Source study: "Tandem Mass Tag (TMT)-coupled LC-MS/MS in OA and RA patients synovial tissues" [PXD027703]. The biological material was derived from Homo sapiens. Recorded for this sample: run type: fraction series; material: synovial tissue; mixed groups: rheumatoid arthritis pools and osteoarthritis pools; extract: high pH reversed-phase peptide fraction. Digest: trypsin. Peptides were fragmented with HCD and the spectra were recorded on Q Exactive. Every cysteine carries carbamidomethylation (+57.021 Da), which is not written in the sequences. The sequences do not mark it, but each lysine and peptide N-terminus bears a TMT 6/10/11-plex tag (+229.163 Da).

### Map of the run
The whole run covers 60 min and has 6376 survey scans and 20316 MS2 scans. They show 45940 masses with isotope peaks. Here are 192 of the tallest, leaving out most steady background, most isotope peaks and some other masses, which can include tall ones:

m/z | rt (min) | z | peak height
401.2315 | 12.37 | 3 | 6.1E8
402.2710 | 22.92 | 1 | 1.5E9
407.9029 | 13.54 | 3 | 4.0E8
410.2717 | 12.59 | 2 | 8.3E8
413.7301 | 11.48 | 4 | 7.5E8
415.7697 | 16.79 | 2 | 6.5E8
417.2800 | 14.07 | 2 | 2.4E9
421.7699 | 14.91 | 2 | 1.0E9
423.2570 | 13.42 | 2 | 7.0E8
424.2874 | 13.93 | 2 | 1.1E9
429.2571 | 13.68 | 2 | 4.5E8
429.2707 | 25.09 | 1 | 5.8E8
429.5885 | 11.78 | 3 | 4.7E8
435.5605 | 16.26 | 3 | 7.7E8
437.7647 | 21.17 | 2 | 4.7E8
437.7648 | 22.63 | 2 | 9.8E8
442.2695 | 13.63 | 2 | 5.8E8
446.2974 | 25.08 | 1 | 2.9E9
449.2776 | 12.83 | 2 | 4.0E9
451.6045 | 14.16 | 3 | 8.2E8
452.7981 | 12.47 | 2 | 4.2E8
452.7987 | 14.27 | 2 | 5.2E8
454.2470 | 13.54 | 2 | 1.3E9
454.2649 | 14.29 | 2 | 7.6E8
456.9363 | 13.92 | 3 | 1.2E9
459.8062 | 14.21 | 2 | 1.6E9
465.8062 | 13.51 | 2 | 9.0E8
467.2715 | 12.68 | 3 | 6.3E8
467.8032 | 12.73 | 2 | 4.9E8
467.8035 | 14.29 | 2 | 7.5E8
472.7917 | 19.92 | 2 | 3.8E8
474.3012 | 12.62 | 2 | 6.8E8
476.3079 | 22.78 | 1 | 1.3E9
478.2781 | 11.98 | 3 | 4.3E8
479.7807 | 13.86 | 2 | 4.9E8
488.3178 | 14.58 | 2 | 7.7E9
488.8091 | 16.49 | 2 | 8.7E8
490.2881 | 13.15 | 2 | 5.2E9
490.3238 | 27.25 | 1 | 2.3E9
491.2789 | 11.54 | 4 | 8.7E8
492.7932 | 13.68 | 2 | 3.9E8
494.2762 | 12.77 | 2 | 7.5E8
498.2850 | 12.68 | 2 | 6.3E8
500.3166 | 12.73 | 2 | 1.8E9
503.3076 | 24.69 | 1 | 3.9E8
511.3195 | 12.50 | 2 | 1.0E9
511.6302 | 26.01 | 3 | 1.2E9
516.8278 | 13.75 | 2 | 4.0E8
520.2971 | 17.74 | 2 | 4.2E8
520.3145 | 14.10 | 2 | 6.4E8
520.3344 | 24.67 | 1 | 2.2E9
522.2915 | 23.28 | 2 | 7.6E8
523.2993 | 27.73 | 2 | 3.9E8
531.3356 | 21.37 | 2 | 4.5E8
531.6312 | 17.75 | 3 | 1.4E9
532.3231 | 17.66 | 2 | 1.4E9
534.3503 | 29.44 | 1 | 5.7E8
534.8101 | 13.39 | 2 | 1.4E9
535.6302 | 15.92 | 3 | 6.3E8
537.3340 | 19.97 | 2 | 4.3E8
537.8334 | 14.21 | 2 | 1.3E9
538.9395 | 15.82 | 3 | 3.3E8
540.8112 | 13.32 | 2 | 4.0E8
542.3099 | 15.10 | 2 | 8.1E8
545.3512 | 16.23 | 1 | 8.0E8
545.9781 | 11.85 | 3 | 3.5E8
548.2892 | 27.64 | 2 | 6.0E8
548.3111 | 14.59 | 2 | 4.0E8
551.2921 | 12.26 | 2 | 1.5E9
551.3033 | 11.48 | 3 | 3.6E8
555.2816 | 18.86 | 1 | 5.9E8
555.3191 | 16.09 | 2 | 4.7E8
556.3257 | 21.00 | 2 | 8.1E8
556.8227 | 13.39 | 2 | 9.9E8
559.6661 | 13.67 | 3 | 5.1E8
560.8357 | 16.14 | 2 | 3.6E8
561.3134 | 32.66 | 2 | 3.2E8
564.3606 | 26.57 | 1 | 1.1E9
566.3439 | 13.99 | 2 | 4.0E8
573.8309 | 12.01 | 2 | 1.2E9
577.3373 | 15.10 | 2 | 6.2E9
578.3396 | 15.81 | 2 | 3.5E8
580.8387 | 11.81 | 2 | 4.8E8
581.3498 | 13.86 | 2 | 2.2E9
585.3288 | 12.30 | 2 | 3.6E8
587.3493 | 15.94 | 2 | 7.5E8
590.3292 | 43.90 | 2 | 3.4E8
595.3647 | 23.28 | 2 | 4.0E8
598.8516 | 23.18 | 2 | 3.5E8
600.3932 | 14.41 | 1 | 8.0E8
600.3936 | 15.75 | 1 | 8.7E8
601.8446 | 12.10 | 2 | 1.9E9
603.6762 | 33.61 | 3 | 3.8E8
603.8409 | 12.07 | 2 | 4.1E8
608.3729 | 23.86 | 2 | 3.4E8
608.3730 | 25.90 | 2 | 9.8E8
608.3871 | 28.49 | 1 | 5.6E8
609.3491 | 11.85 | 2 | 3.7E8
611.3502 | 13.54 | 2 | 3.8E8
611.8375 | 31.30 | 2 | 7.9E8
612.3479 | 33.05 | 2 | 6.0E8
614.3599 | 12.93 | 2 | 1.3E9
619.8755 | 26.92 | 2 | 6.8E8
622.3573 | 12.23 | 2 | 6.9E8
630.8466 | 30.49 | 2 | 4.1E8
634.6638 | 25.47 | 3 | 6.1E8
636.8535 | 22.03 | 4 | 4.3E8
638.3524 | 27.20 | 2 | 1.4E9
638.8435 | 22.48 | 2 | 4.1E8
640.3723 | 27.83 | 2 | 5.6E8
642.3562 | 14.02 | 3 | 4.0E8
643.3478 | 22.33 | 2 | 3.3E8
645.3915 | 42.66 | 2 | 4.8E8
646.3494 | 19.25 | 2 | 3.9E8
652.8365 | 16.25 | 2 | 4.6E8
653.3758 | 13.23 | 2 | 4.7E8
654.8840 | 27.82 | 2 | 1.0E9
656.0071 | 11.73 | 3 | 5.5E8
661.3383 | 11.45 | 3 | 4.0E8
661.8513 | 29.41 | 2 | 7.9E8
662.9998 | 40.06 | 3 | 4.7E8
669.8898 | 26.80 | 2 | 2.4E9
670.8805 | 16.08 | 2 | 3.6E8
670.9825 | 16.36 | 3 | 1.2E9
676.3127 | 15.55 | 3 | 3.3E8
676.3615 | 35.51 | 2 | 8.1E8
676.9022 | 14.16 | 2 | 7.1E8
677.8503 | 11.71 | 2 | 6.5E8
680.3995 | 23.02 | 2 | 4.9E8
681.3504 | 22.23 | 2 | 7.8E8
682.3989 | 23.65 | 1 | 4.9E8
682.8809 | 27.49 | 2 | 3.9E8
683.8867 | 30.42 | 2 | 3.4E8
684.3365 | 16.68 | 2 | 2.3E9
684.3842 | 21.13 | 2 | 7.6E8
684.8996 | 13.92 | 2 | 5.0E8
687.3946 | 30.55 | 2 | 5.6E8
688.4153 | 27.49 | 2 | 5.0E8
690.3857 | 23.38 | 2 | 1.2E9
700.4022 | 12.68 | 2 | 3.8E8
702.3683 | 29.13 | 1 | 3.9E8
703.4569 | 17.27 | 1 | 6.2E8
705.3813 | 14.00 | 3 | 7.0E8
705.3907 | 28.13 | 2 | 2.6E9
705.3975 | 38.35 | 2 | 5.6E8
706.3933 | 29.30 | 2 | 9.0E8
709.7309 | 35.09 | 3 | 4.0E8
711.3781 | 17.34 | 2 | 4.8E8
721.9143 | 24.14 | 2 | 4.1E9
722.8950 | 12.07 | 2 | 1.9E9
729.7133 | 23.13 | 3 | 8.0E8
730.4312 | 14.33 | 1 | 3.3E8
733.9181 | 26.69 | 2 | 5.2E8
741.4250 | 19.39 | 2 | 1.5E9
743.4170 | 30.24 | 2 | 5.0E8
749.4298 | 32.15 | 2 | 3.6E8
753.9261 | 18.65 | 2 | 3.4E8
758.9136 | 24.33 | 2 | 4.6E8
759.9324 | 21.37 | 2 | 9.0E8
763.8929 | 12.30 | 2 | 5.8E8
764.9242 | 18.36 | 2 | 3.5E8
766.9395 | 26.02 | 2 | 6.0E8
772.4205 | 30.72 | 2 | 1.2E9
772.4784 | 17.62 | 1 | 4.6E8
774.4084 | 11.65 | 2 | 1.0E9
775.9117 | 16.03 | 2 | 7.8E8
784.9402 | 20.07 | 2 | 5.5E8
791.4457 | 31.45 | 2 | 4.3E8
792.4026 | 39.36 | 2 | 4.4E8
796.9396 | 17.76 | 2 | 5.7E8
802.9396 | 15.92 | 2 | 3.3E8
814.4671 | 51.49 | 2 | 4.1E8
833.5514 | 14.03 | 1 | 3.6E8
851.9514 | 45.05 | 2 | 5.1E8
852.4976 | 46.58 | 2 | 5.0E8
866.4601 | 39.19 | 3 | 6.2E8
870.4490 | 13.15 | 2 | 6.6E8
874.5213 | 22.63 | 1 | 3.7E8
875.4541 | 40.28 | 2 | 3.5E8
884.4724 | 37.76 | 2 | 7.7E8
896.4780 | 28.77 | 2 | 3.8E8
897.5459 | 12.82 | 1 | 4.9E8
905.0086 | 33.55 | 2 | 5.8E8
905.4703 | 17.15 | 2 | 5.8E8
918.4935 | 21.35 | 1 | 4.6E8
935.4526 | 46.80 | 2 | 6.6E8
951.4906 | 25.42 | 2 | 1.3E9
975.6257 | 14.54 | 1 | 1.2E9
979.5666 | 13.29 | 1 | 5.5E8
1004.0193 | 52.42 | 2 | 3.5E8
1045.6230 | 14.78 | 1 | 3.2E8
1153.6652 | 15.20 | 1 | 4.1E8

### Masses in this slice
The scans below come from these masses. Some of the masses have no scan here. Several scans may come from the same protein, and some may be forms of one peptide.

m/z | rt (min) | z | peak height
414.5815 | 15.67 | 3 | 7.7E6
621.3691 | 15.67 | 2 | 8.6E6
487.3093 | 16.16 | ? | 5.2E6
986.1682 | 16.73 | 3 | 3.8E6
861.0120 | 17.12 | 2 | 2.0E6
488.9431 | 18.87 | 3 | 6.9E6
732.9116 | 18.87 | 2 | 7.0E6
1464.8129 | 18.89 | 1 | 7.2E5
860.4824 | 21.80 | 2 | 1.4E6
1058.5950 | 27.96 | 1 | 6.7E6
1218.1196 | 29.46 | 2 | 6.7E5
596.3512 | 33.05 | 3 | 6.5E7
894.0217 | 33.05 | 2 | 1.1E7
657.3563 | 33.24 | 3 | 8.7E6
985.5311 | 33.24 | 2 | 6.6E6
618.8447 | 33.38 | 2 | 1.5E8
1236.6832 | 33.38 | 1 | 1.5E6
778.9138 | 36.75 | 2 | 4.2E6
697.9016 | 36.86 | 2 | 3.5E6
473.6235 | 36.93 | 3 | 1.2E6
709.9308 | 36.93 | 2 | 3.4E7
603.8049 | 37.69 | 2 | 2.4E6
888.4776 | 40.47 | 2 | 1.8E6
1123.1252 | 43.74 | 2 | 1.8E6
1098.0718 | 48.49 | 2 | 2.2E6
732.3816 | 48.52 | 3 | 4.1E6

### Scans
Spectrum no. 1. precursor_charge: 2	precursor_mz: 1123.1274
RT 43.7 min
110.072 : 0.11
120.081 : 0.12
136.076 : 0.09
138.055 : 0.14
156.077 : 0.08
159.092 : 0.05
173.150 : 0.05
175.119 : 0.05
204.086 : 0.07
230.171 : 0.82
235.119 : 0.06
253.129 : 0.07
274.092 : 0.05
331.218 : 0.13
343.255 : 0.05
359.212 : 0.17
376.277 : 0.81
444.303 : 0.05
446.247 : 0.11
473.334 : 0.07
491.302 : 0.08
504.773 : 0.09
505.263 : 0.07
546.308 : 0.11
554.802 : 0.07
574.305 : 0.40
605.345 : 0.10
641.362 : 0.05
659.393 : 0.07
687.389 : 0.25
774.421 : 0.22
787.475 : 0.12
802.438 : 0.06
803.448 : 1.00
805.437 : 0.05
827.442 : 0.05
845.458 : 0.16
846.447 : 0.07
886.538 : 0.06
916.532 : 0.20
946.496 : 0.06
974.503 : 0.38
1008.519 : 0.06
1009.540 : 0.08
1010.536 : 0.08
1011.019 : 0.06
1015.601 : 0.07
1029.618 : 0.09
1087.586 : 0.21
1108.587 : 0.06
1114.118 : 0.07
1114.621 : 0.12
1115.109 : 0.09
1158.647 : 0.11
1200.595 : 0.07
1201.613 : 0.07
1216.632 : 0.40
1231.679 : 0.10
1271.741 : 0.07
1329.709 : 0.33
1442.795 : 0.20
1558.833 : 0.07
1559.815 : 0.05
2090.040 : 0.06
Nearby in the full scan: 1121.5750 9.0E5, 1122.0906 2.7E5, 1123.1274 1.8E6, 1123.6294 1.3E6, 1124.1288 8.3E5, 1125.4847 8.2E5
Annotated peaks:
mz,ion
230.17,intact tag
331.22,a1
359.21,b1
376.28,y1
446.25,b2
491.30,y2
546.31,a3
574.31,b3
605.35,y3
659.39,a4
687.39,b4
774.42,b5
803.45,y5
827.44,b6-H2O
845.46,b6
916.53,y6
974.50,b7
1029.62,y7
1087.59,b8
1114.12,precursor-H2O++
1114.62,precursor-NH3++
1158.65,y8
1216.63,b9
1271.74,y9
1329.71,b10
1442.80,b11
Best candidate: ESQISAEIELLPTNDK [0.99]
Source protein: AP-2 complex subunit mu (AP2M1, Q96CW1)

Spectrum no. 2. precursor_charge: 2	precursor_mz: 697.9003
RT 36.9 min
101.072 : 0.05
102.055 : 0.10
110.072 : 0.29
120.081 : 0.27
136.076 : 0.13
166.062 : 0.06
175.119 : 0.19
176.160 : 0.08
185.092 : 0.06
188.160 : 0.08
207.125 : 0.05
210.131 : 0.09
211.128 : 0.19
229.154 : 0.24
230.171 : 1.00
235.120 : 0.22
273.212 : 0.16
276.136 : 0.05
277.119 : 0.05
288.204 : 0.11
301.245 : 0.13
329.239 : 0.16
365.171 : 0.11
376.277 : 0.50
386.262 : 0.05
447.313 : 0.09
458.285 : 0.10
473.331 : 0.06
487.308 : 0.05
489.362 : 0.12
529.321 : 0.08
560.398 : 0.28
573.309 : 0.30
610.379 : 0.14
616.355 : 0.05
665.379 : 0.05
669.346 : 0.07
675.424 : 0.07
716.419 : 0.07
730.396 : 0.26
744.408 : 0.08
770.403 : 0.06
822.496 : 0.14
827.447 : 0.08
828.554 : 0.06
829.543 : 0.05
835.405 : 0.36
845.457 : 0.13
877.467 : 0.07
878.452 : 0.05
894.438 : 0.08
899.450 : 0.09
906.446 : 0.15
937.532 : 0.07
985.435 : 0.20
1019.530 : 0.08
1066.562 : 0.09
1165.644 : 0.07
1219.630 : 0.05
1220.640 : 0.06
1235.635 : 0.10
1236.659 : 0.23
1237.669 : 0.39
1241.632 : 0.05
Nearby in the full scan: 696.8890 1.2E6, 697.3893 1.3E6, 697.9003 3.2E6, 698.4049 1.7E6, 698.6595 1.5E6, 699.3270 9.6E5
Annotated peaks:
mz,ion
102.06,imm(E)
120.08,imm(F)
230.17,intact tag
301.25,a1
329.24,b1
376.28,y1
458.29,b2
489.36,y2
560.40,y3
573.31,b3
675.42,y4
822.50,y5
835.41,b5
878.45,a6
906.45,b6
937.53,y6
1019.53,b7
1066.56,y7
Best candidate: VEDFDALK [0.99]
Source protein: Integrin alpha-X (ITGAX, P20702)

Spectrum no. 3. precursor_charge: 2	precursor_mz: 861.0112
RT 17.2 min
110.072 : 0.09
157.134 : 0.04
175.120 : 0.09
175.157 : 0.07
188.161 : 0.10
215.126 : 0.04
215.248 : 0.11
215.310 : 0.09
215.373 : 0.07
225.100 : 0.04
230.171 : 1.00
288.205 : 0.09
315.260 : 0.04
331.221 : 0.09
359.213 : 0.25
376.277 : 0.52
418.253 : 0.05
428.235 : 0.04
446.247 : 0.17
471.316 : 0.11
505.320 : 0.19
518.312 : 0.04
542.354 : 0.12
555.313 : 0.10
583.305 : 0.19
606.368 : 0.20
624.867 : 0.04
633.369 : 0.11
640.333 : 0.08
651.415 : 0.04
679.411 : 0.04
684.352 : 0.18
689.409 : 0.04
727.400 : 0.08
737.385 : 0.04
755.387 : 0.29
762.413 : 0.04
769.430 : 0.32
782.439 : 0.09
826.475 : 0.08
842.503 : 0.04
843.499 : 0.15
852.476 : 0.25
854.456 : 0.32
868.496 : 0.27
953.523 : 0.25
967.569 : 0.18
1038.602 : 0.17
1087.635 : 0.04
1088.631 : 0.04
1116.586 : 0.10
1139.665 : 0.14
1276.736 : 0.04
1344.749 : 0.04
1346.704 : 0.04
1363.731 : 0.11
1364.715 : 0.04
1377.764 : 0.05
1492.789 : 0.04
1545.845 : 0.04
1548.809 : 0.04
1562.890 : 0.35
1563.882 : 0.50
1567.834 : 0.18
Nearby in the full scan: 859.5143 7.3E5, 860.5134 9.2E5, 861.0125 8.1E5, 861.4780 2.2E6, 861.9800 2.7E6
Annotated peaks:
mz,ion
230.17,intact tag
331.22,a1
359.21,b1
376.28,y1
505.32,y2
624.87,y6++
633.37,y3
762.41,y4
1087.64,b5
1088.63,b5 isotope
1344.75,b7
Best candidate: ELEKEQEK via the M+1 peak [0.75]; or IEKEEQEK via the M+1 peak [0.10]; or anything else [0.15]

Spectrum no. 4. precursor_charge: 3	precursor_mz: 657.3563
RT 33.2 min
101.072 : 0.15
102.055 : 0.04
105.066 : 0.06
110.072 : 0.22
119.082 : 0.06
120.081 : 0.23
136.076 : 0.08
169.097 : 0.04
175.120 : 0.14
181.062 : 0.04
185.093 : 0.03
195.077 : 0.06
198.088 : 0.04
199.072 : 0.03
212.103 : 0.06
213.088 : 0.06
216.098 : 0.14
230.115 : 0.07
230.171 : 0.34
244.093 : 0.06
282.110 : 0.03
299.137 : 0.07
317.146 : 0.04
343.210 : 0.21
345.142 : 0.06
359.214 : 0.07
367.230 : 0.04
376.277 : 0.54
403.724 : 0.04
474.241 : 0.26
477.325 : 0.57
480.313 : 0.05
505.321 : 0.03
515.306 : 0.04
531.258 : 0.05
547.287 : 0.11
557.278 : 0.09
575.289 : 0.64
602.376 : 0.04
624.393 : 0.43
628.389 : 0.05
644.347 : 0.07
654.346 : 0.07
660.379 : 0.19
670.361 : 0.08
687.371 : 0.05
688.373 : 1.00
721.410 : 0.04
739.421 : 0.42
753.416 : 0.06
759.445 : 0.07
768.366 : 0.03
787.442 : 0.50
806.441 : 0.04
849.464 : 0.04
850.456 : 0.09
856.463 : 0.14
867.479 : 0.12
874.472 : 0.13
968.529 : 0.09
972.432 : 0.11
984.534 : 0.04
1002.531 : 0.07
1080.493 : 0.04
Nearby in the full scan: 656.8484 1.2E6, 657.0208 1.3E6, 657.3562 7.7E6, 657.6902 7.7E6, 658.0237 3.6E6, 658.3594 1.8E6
Annotated peaks:
mz,ion
101.07,imm(Q)
102.06,imm(E)
120.08,imm(F)
198.09,int(SQ-H2O)
212.10,int(QT-H2O)
216.10,int(SQ)
230.12,int(QT)
230.17,intact tag
244.09,int(QD)
299.14,int(SQT-H2O)
317.15,int(SQT)
345.14,int(TQD)
359.21,b1
376.28,y1
474.24,b2
477.33,y2
557.28,b3-H2O
575.29,b3
624.39,y3
660.38,a4
670.36,b4-H2O
688.37,b4
721.41,y4-H2O
739.42,y4
759.45,a5
787.44,b5
849.46,y5-H2O
850.46,y5-NH3
856.46,b6-H2O
867.48,y5
874.47,b6
968.53,y6
1002.53,b7
Best candidate: EDTIVSQTQDFTK [0.99]
Source protein: Platelet endothelial cell adhesion molecule (PECAM1, P16284)

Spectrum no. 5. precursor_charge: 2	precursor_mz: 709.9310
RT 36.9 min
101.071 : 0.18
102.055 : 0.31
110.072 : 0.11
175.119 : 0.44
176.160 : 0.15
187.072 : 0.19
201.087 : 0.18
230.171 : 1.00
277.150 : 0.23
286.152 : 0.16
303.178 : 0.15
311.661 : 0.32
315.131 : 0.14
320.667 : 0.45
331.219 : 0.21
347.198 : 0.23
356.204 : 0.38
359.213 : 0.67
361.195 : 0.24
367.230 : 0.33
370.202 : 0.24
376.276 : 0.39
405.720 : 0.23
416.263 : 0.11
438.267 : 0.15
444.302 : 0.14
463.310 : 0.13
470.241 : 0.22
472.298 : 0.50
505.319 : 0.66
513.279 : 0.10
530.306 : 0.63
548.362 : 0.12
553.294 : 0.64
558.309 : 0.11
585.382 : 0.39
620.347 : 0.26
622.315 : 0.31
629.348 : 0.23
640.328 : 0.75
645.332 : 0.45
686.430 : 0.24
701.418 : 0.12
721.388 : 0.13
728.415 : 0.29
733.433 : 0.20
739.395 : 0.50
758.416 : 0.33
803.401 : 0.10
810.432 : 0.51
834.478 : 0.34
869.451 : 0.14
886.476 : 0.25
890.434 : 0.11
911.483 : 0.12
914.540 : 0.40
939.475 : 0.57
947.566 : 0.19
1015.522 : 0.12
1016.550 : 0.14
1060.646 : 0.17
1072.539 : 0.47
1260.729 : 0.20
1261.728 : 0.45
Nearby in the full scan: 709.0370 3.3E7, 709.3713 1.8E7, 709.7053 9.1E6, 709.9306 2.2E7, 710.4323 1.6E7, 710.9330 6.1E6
Annotated peaks:
mz,ion
102.06,imm(E)
230.17,intact tag
331.22,a1
359.21,b1
376.28,y1
444.30,a2
472.30,b2
505.32,y2
585.38,b3
620.35,y3
686.43,b4
701.42,precursor-NH3++
733.43,y4
834.48,y5
914.54,b6
947.57,y6
1060.65,y7
Best candidate: ELLTLDEK [0.99]
Source protein: Small ribosomal subunit protein uS4 (RPS9, P46781)
Probable co-eluting peptide: HADSVAELGEQIDNLQR (3+), giving y1 175.12, y2 303.18, y3 416.26, b2 438.27, y4 530.31, b3 553.29, b4 640.33, y5 645.33, b5 739.40, y6 758.42, b6 810.43, y7 886.48, b7 939.48, y8 1015.52, y9 1072.54

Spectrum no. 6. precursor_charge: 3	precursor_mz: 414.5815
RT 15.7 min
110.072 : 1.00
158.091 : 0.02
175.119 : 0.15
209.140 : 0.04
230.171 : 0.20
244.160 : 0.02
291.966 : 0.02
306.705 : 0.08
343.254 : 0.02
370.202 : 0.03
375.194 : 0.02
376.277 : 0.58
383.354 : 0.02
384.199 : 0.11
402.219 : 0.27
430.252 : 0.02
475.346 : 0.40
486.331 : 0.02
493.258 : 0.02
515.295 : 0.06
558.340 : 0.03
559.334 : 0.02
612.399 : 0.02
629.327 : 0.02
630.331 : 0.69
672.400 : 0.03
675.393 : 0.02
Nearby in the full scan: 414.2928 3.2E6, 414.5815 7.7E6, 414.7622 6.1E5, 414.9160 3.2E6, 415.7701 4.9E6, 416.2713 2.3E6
Annotated peaks:
mz,ion
110.07,imm(H)
230.17,intact tag
306.71,y3++
375.19,b5-H2O++
376.28,y1
384.20,b5++
402.22,b2
475.35,y2
612.40,y3
630.33,b4
Best candidate: GDIDHVK [0.99]
Source protein: Leucine-rich PPR motif-containing protein, mitochondrial (LRPPRC, P42704)

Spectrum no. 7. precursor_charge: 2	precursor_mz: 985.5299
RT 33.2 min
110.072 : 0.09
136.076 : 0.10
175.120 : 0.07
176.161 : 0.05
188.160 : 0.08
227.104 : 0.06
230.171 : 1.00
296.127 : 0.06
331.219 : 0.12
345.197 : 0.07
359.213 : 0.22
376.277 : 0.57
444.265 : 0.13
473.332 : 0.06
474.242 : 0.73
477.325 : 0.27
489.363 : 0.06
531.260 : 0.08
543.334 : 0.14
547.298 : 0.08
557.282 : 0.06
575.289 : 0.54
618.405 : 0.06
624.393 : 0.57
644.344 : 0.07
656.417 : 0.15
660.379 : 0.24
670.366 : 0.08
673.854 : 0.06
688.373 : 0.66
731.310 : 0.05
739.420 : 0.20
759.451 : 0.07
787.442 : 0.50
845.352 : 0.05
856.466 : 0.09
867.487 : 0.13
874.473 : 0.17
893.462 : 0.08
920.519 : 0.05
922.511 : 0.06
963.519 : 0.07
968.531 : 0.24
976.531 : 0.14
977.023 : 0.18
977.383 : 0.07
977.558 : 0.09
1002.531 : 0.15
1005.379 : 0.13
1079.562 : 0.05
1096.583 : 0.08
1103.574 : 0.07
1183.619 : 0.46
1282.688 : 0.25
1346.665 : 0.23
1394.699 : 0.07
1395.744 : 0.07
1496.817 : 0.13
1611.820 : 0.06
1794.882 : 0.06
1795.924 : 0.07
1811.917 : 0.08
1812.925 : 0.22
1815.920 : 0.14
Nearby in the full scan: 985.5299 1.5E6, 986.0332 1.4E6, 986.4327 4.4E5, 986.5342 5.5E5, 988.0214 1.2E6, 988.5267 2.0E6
Same neutral mass as scan 4, in a different charge state and at about the same time. Shared peaks include that scan's b6, b7, y1, y2, y3, y4, y5 and y6.
Annotated peaks:
mz,ion
230.17,intact tag
331.22,a1
359.21,b1
376.28,y1
474.24,b2
477.33,y2
547.30,a3
557.28,b3-H2O
575.29,b3
624.39,y3
660.38,a4
670.37,b4-H2O
688.37,b4
739.42,y4
759.45,a5
787.44,b5
856.47,b6-H2O
867.49,y5
874.47,b6
968.53,y6
976.53,precursor-H2O++
977.02,precursor-NH3++
1002.53,b7
1079.56,y7-NH3
1096.58,y7
1103.57,b8
1183.62,y8
1282.69,y9
1346.67,b10
1496.82,y11
Best candidate: EDTIVSQTQDFTK [0.99]
Source protein: Platelet endothelial cell adhesion molecule (PECAM1, P16284)

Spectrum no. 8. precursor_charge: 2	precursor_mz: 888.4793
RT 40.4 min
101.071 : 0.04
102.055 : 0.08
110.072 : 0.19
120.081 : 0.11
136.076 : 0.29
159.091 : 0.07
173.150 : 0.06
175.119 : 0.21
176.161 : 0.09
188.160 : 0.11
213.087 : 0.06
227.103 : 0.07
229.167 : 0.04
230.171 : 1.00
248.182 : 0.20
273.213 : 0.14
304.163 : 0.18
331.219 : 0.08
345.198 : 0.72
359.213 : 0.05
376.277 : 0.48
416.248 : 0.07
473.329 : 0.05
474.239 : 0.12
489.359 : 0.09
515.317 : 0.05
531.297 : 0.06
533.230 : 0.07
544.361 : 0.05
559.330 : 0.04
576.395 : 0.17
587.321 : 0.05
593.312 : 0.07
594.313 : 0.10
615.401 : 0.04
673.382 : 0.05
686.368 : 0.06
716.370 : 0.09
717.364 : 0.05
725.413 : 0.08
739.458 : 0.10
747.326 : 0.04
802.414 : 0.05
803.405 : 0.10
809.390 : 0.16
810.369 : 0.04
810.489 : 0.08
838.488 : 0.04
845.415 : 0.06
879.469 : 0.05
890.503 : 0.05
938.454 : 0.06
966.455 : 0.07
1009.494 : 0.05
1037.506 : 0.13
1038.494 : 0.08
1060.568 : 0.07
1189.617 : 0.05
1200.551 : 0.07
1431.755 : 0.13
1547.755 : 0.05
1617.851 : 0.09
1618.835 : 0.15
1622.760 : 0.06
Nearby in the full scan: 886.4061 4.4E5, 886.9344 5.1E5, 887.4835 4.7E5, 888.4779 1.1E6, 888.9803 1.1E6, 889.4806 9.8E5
Annotated peaks:
mz,ion
101.07,imm(Q)
102.06,imm(E)
110.07,imm(H)
230.17,intact tag
345.20,b1
376.28,y1
474.24,b2
489.36,y2
576.40,y3
716.37,y10++
879.47,precursor-H2O++
1200.55,b8
1431.76,y10
Best candidate: DETLCHQSSLK [0.40]; or anything else [0.60]
Source protein: Zinc finger protein 891 (ZNF891, A8MT65), if the peptide is right

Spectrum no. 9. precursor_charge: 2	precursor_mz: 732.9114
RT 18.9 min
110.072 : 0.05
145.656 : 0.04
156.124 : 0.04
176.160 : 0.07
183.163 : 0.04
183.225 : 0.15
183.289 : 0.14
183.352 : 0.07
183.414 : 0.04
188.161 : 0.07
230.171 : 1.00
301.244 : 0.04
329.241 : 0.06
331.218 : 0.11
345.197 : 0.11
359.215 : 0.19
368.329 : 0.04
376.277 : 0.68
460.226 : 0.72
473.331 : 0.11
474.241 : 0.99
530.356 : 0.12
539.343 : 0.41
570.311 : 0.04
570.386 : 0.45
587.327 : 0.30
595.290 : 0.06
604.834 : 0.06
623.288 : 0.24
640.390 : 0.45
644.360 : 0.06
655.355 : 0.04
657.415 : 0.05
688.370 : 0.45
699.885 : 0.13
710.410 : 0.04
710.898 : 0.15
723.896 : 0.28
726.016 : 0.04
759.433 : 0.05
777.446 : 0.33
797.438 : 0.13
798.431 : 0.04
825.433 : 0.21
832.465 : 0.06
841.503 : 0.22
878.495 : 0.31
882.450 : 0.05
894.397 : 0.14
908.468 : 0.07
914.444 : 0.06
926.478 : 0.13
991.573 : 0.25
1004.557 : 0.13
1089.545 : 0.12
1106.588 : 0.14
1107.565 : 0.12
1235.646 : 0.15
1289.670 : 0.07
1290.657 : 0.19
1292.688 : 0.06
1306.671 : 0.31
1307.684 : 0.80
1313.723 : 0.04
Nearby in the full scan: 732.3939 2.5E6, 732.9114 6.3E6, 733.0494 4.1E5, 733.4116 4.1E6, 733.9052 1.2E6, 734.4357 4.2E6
Annotated peaks:
mz,ion
110.07,imm(H)
230.17,intact tag
331.22,a1
359.22,b1
376.28,y1
474.24,b2
539.34,y2
587.33,b3
640.39,y3
688.37,b4
723.90,precursor-H2O++
759.43,y4-H2O
777.45,y4
797.44,a5
825.43,b5
878.50,y5
908.47,b6-H2O
926.48,b6
991.57,y6
1089.55,b7
Best candidate: EDITHTYK [0.99]
Source protein: Protein-glutamine gamma-glutamyltransferase 2 (TGM2, P21980)

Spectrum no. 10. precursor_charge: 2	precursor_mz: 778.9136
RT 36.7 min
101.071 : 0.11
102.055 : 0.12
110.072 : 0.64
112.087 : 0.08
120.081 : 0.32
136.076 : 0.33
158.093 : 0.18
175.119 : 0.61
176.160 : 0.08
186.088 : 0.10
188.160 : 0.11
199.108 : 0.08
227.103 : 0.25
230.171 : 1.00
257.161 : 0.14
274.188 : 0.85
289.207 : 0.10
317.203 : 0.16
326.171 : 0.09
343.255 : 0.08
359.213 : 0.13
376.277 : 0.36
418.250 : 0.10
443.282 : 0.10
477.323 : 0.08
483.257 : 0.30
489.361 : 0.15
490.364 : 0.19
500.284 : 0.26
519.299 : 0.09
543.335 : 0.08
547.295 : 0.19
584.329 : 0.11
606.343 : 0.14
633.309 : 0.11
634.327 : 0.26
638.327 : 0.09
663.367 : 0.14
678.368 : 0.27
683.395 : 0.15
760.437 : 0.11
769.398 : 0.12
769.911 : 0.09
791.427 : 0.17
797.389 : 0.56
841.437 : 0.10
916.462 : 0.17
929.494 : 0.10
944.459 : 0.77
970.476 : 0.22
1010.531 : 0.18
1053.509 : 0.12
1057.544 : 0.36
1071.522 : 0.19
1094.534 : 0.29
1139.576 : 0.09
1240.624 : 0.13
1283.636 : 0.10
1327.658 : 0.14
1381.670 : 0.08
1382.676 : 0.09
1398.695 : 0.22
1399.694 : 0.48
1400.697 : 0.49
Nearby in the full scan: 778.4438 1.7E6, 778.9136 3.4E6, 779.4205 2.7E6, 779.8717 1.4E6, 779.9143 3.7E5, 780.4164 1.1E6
Annotated peaks:
mz,ion
102.06,imm(E)
112.09,imm(R-NH3)
120.08,imm(F)
136.08,imm(Y)
158.09,y1-NH3
175.12,y1
199.11,int(PE-CO)
227.10,int(PE)
230.17,intact tag
257.16,y2-NH3
274.19,y2
289.21,a1
317.20,b1
326.17,int(PEV)
418.25,b2
483.26,y4-NH3
500.28,y4
519.30,a3
547.30,b3
634.33,b4
760.44,y6
769.40,a5
769.91,precursor-H2O++
797.39,b5
916.46,a6
944.46,b6
1010.53,y8
1057.54,b7
1139.58,y9
1240.62,y10
1283.64,b9
Best candidate: STESYFIPEVR [0.99]
Source protein: Platelet endothelial cell adhesion molecule (PECAM1, P16284)

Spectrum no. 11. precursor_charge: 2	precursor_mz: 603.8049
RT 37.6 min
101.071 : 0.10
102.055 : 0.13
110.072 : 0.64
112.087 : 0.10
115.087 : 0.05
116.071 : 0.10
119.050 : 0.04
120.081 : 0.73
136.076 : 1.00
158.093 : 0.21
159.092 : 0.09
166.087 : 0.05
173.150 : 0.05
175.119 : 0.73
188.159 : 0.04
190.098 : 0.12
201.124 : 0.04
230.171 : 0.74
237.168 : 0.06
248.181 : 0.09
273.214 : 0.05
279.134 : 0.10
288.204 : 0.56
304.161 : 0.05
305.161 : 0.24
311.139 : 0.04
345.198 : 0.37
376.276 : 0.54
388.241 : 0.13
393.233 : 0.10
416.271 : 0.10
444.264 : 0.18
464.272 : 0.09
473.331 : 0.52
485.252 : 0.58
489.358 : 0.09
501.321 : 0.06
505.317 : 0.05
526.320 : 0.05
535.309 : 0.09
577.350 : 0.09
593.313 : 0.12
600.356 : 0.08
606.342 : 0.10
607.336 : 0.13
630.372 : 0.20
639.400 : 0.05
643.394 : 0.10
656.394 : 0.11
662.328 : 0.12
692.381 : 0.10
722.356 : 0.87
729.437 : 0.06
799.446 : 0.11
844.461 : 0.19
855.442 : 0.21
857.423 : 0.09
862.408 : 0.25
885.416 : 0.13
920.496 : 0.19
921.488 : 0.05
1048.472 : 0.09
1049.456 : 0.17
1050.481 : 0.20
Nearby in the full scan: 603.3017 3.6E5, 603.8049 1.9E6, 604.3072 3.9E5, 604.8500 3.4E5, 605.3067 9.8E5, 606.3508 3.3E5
Annotated peaks:
mz,ion
112.09,imm(R-NH3)
120.08,imm(F)
136.08,imm(Y)
158.09,y1-NH3
175.12,y1
230.17,intact tag
305.16,y2-NH3
311.14,int(YF)
345.20,b1
416.27,a2
444.26,b2
485.25,y3
607.34,b3
722.36,b4
857.42,a5
862.41,y6
885.42,b5
Best candidate: DVYDYFR [0.98]
Source protein: Protein farnesyltransferase/geranylgeranyltransferase type-1 subunit alpha (FNTA, P49354)

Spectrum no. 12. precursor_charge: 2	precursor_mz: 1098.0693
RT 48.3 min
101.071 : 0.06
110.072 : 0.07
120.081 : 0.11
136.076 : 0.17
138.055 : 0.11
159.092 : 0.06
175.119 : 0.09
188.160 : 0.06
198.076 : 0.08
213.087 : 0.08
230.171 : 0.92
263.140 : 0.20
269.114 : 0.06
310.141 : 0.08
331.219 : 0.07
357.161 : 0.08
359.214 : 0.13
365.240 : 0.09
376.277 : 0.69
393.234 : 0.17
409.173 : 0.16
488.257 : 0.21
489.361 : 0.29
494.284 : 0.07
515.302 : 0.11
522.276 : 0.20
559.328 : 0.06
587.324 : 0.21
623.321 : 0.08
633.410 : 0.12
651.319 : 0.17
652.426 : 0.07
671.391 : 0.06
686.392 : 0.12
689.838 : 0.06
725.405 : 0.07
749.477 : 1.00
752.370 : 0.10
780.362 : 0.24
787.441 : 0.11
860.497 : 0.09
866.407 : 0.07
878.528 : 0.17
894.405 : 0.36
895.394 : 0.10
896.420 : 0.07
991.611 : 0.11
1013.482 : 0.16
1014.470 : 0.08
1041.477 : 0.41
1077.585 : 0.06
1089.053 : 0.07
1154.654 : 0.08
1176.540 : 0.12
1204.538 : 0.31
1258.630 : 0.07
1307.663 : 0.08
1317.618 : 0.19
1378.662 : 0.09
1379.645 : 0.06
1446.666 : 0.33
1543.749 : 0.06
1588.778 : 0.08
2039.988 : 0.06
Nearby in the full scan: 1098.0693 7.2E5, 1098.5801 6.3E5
Annotated peaks:
mz,ion
120.08,imm(F)
136.08,imm(Y)
230.17,intact tag
365.24,a1
376.28,y1
393.23,b1
489.36,y2
494.28,a2
522.28,b2
623.32,a3
651.32,b3
652.43,y3
749.48,y4
752.37,a4
780.36,b4
866.41,a5
878.53,y5
894.41,b5
991.61,y6
1013.48,a6
1041.48,b6
1176.54,a7
1204.54,b7
1317.62,b8
1446.67,b9
Best candidate: YEEENFYLEPYLK [0.99]
Source protein: Cytochrome b-c1 complex subunit 7 (UQCRB, P14927)

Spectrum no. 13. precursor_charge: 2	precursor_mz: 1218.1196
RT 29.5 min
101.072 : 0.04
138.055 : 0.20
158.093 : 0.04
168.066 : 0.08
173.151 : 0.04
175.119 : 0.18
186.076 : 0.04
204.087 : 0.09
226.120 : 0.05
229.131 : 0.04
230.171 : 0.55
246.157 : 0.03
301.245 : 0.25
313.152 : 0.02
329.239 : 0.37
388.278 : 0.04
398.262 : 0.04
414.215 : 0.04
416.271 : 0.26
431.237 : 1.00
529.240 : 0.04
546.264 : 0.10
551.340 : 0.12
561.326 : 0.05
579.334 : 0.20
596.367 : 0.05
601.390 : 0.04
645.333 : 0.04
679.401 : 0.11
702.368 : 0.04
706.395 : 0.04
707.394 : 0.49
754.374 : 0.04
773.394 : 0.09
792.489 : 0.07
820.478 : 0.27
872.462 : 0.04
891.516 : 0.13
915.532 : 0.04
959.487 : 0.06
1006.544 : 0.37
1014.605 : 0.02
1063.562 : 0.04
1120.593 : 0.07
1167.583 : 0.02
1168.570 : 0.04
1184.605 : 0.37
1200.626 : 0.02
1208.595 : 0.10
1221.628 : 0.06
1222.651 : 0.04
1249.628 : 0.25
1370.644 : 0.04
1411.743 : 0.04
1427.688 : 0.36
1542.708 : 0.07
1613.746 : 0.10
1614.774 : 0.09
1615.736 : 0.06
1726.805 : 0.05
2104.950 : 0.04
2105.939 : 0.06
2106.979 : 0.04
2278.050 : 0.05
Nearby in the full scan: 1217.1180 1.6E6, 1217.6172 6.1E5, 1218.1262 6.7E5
Annotated peaks:
mz,ion
101.07,imm(Q)
158.09,y1-NH3
175.12,y1
226.12,int(PQ)
229.13,y2-NH3
230.17,intact tag
246.16,y2
301.25,a1
313.15,int(PQS)
329.24,b1
388.28,a2
398.26,b2-H2O
414.22,y4-NH3
416.27,b2
431.24,y4
529.24,y5-NH3
546.26,y5
551.34,a3
561.33,b3-H2O
579.33,b3
645.33,y6
679.40,a4
707.39,b4
773.39,y7
820.48,b5
872.46,y8
891.52,b6
959.49,y9
1006.54,b7
1063.56,b8
1120.59,b9
1167.58,y11-NH3
1184.61,y11
1208.60,precursor-NH3++
1221.63,a10
1249.63,b10
1427.69,y14
1542.71,y15
1613.75,y16
Best candidate: VSYQLADGGEPQSVQVDGQAR via the M+2 peak [0.99]
Source protein: Tenascin-X (TNXB, P22105)

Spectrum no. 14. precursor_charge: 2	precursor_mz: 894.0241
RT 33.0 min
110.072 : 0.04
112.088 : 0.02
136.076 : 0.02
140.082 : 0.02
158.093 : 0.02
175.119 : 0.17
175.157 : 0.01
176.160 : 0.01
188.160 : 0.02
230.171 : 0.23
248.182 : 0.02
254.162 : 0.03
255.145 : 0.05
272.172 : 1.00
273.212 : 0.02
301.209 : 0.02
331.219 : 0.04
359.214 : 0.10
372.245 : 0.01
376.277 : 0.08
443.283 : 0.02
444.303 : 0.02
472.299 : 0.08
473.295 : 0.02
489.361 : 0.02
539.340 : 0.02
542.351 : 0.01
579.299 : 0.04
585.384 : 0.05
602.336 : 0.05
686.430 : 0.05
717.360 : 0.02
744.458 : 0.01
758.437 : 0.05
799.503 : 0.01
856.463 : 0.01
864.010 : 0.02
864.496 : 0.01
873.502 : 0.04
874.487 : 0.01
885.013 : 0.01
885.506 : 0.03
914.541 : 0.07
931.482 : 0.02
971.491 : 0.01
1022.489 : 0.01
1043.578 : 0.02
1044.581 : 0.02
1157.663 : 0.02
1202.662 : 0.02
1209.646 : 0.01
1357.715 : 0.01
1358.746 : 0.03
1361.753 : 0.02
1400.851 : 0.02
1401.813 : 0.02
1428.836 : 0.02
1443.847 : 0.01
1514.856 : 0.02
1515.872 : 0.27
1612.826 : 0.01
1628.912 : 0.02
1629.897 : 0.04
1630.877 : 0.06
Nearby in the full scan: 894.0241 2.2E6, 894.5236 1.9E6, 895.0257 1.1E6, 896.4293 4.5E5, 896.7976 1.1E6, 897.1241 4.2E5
Against scan 5, this peptide measures about 368.19 Da heavier. Shared peaks include that scan's b1, b2, b3, b4 and b6. Shifted by that mass: that scan's y1 to 744.46 (y4 here), y2 to 873.50 (y5 here), y5 to 1202.66 (y8 here), y7 to 1428.84 (y10 here).
Annotated peaks:
mz,ion
112.09,imm(R-NH3)
158.09,y1-NH3
175.12,y1
230.17,intact tag
254.16,y2-H2O
255.15,y2-NH3
272.17,y2
331.22,a1
359.21,b1
444.30,a2
472.30,b2
473.30,int(KD)
585.38,b3
602.34,int(DEK)
686.43,b4
717.36,int(DEKD)
744.46,y4
758.44,b9++
873.50,y5
885.01,precursor-H2O++
885.51,precursor-NH3++
914.54,b6
1043.58,b7
1044.58,b7 isotope
1202.66,y8
1400.85,b8
1428.84,y10
1515.87,b9
Best candidate: ELLTLDEKDPR [0.99]
Source protein: Small ribosomal subunit protein uS4 (RPS9, P46781)

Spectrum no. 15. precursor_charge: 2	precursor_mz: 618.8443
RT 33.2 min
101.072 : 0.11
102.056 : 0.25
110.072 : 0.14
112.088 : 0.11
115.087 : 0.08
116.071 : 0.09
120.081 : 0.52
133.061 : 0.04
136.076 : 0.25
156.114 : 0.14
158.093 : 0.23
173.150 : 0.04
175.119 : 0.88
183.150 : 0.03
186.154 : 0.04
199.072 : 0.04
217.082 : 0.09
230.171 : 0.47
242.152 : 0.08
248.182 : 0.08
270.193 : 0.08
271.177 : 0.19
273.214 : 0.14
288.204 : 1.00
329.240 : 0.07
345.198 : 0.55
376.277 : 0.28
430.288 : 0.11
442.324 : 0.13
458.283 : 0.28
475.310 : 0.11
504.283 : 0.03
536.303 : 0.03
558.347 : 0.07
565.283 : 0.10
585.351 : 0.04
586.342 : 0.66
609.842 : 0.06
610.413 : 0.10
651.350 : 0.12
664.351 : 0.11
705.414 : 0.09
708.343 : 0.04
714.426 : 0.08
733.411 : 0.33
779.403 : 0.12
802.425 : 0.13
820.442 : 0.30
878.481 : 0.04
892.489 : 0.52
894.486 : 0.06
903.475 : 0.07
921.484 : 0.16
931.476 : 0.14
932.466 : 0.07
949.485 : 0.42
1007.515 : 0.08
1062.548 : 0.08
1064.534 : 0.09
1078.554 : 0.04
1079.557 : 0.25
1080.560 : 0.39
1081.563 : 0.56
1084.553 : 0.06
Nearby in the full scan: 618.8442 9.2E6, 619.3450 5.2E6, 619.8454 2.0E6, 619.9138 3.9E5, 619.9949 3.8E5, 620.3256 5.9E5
Annotated peaks:
mz,ion
101.07,imm(Q)
102.06,imm(E)
112.09,imm(R-NH3)
120.08,imm(F)
158.09,y1-NH3
175.12,y1
199.07,int(SE-H2O)
217.08,int(SE)
230.17,intact tag
242.15,int(LQ)
270.19,y2-H2O
271.18,y2-NH3
288.20,y2
345.20,b1
430.29,a2
458.28,b2
504.28,y4
558.35,a3
586.34,b3
609.84,precursor-H2O++
651.35,y5
705.41,a4
733.41,b4
779.40,y6
802.43,b5-H2O
820.44,b5
892.49,y7
921.48,a6
931.48,b6-H2O
932.47,b6-NH3
949.49,b6
Best candidate: DLQFSEIR [0.99]
Source protein: Tenascin-X (TNXB, P22105) (or a close relative)

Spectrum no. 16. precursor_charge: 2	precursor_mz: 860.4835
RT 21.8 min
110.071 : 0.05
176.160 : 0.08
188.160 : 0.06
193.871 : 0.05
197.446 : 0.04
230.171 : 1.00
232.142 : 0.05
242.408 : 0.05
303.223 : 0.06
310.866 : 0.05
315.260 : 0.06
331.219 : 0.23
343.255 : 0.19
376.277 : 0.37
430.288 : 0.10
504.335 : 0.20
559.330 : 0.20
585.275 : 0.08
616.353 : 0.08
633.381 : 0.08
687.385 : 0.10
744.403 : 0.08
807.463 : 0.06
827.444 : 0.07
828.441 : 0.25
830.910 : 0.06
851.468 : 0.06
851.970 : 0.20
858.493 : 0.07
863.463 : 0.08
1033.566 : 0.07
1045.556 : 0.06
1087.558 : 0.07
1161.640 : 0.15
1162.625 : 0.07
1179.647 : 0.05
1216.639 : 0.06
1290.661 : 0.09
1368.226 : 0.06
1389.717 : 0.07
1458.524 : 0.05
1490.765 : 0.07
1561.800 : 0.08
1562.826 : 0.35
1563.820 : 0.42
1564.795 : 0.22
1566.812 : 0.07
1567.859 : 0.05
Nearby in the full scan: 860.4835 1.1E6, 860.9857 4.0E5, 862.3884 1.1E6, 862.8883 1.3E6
Annotated peaks:
mz,ion
230.17,intact tag
303.22,a1
331.22,b1
376.28,y1
430.29,b2
504.34,y2
559.33,b3
616.35,b4
633.38,y3
687.39,b5
744.40,b6
851.47,precursor-H2O++
851.97,precursor-NH3++
863.46,y5
1033.57,y7
1161.64,y9
1216.64,b10
1290.66,y10
1389.72,y11
Best candidate: TVEGAGLTEEQK [0.99]
Source protein: Protein-glutamine gamma-glutamyltransferase 2 (TGM2, P21980)

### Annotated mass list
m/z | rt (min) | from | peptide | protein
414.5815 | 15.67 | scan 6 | GDIDHVK | LRPPRC
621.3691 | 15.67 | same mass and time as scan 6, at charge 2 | GDIDHVK | LRPPRC
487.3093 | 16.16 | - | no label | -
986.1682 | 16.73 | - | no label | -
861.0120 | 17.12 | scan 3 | ELEKEQEK via the M+1 peak (uncertain) | -
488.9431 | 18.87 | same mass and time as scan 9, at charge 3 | EDITHTYK | TGM2
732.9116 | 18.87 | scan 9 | EDITHTYK | TGM2
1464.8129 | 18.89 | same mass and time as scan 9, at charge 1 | EDITHTYK | TGM2
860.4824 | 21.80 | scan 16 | TVEGAGLTEEQK | TGM2
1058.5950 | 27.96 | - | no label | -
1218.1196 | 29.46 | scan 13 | VSYQLADGGEPQSVQVDGQAR via the M+2 peak | TNXB
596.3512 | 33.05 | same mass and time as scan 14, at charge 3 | ELLTLDEKDPR | RPS9
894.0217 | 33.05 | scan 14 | ELLTLDEKDPR | RPS9
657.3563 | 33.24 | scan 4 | EDTIVSQTQDFTK | PECAM1
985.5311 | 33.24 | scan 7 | EDTIVSQTQDFTK | PECAM1
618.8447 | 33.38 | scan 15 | DLQFSEIR | TNXB (or a close relative)
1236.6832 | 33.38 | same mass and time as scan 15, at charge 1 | DLQFSEIR | TNXB (or a close relative)
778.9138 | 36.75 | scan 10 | STESYFIPEVR | PECAM1
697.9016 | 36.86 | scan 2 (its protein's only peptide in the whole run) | VEDFDALK | ITGAX (rests on one peptide)
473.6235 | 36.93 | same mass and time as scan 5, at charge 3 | ELLTLDEK | RPS9
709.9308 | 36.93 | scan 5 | ELLTLDEK | RPS9
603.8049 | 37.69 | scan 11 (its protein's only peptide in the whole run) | DVYDYFR | FNTA (rests on one peptide)
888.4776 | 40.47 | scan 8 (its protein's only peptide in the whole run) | DETLCHQSSLK (only a guess) | ZNF891, if the peptide is right (rests on one peptide)
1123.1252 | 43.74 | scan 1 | ESQISAEIELLPTNDK | AP2M1
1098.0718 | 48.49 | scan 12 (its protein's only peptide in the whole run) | YEEENFYLEPYLK | UQCRB (rests on one peptide)
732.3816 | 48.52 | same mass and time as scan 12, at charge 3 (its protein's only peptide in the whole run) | YEEENFYLEPYLK | UQCRB (rests on one peptide)

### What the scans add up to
- Scans 4, 7 and 10: 2 peptides of Platelet endothelial cell adhesion molecule (PECAM1, P16284). These scans cover residues 90-100 and 362-374 of its 738 residues.
- Scans 5 and 14: 2 peptides of Small ribosomal subunit protein uS4 (RPS9, P46781). These scans cover residues 59-69 of its 194 residues.
- Scans 9 and 16: 2 peptides of Protein-glutamine gamma-glutamyltransferase 2 (TGM2, P21980). These scans cover residues 437-444 and 623-634 of its 687 residues.
- Scans 13 and 15: 2 peptides of Tenascin-X (TNXB, P22105). These scans cover residues 3761-3768 and 3788-3808 of its 4244 residues. 1 of the peptides could also come from a close relative.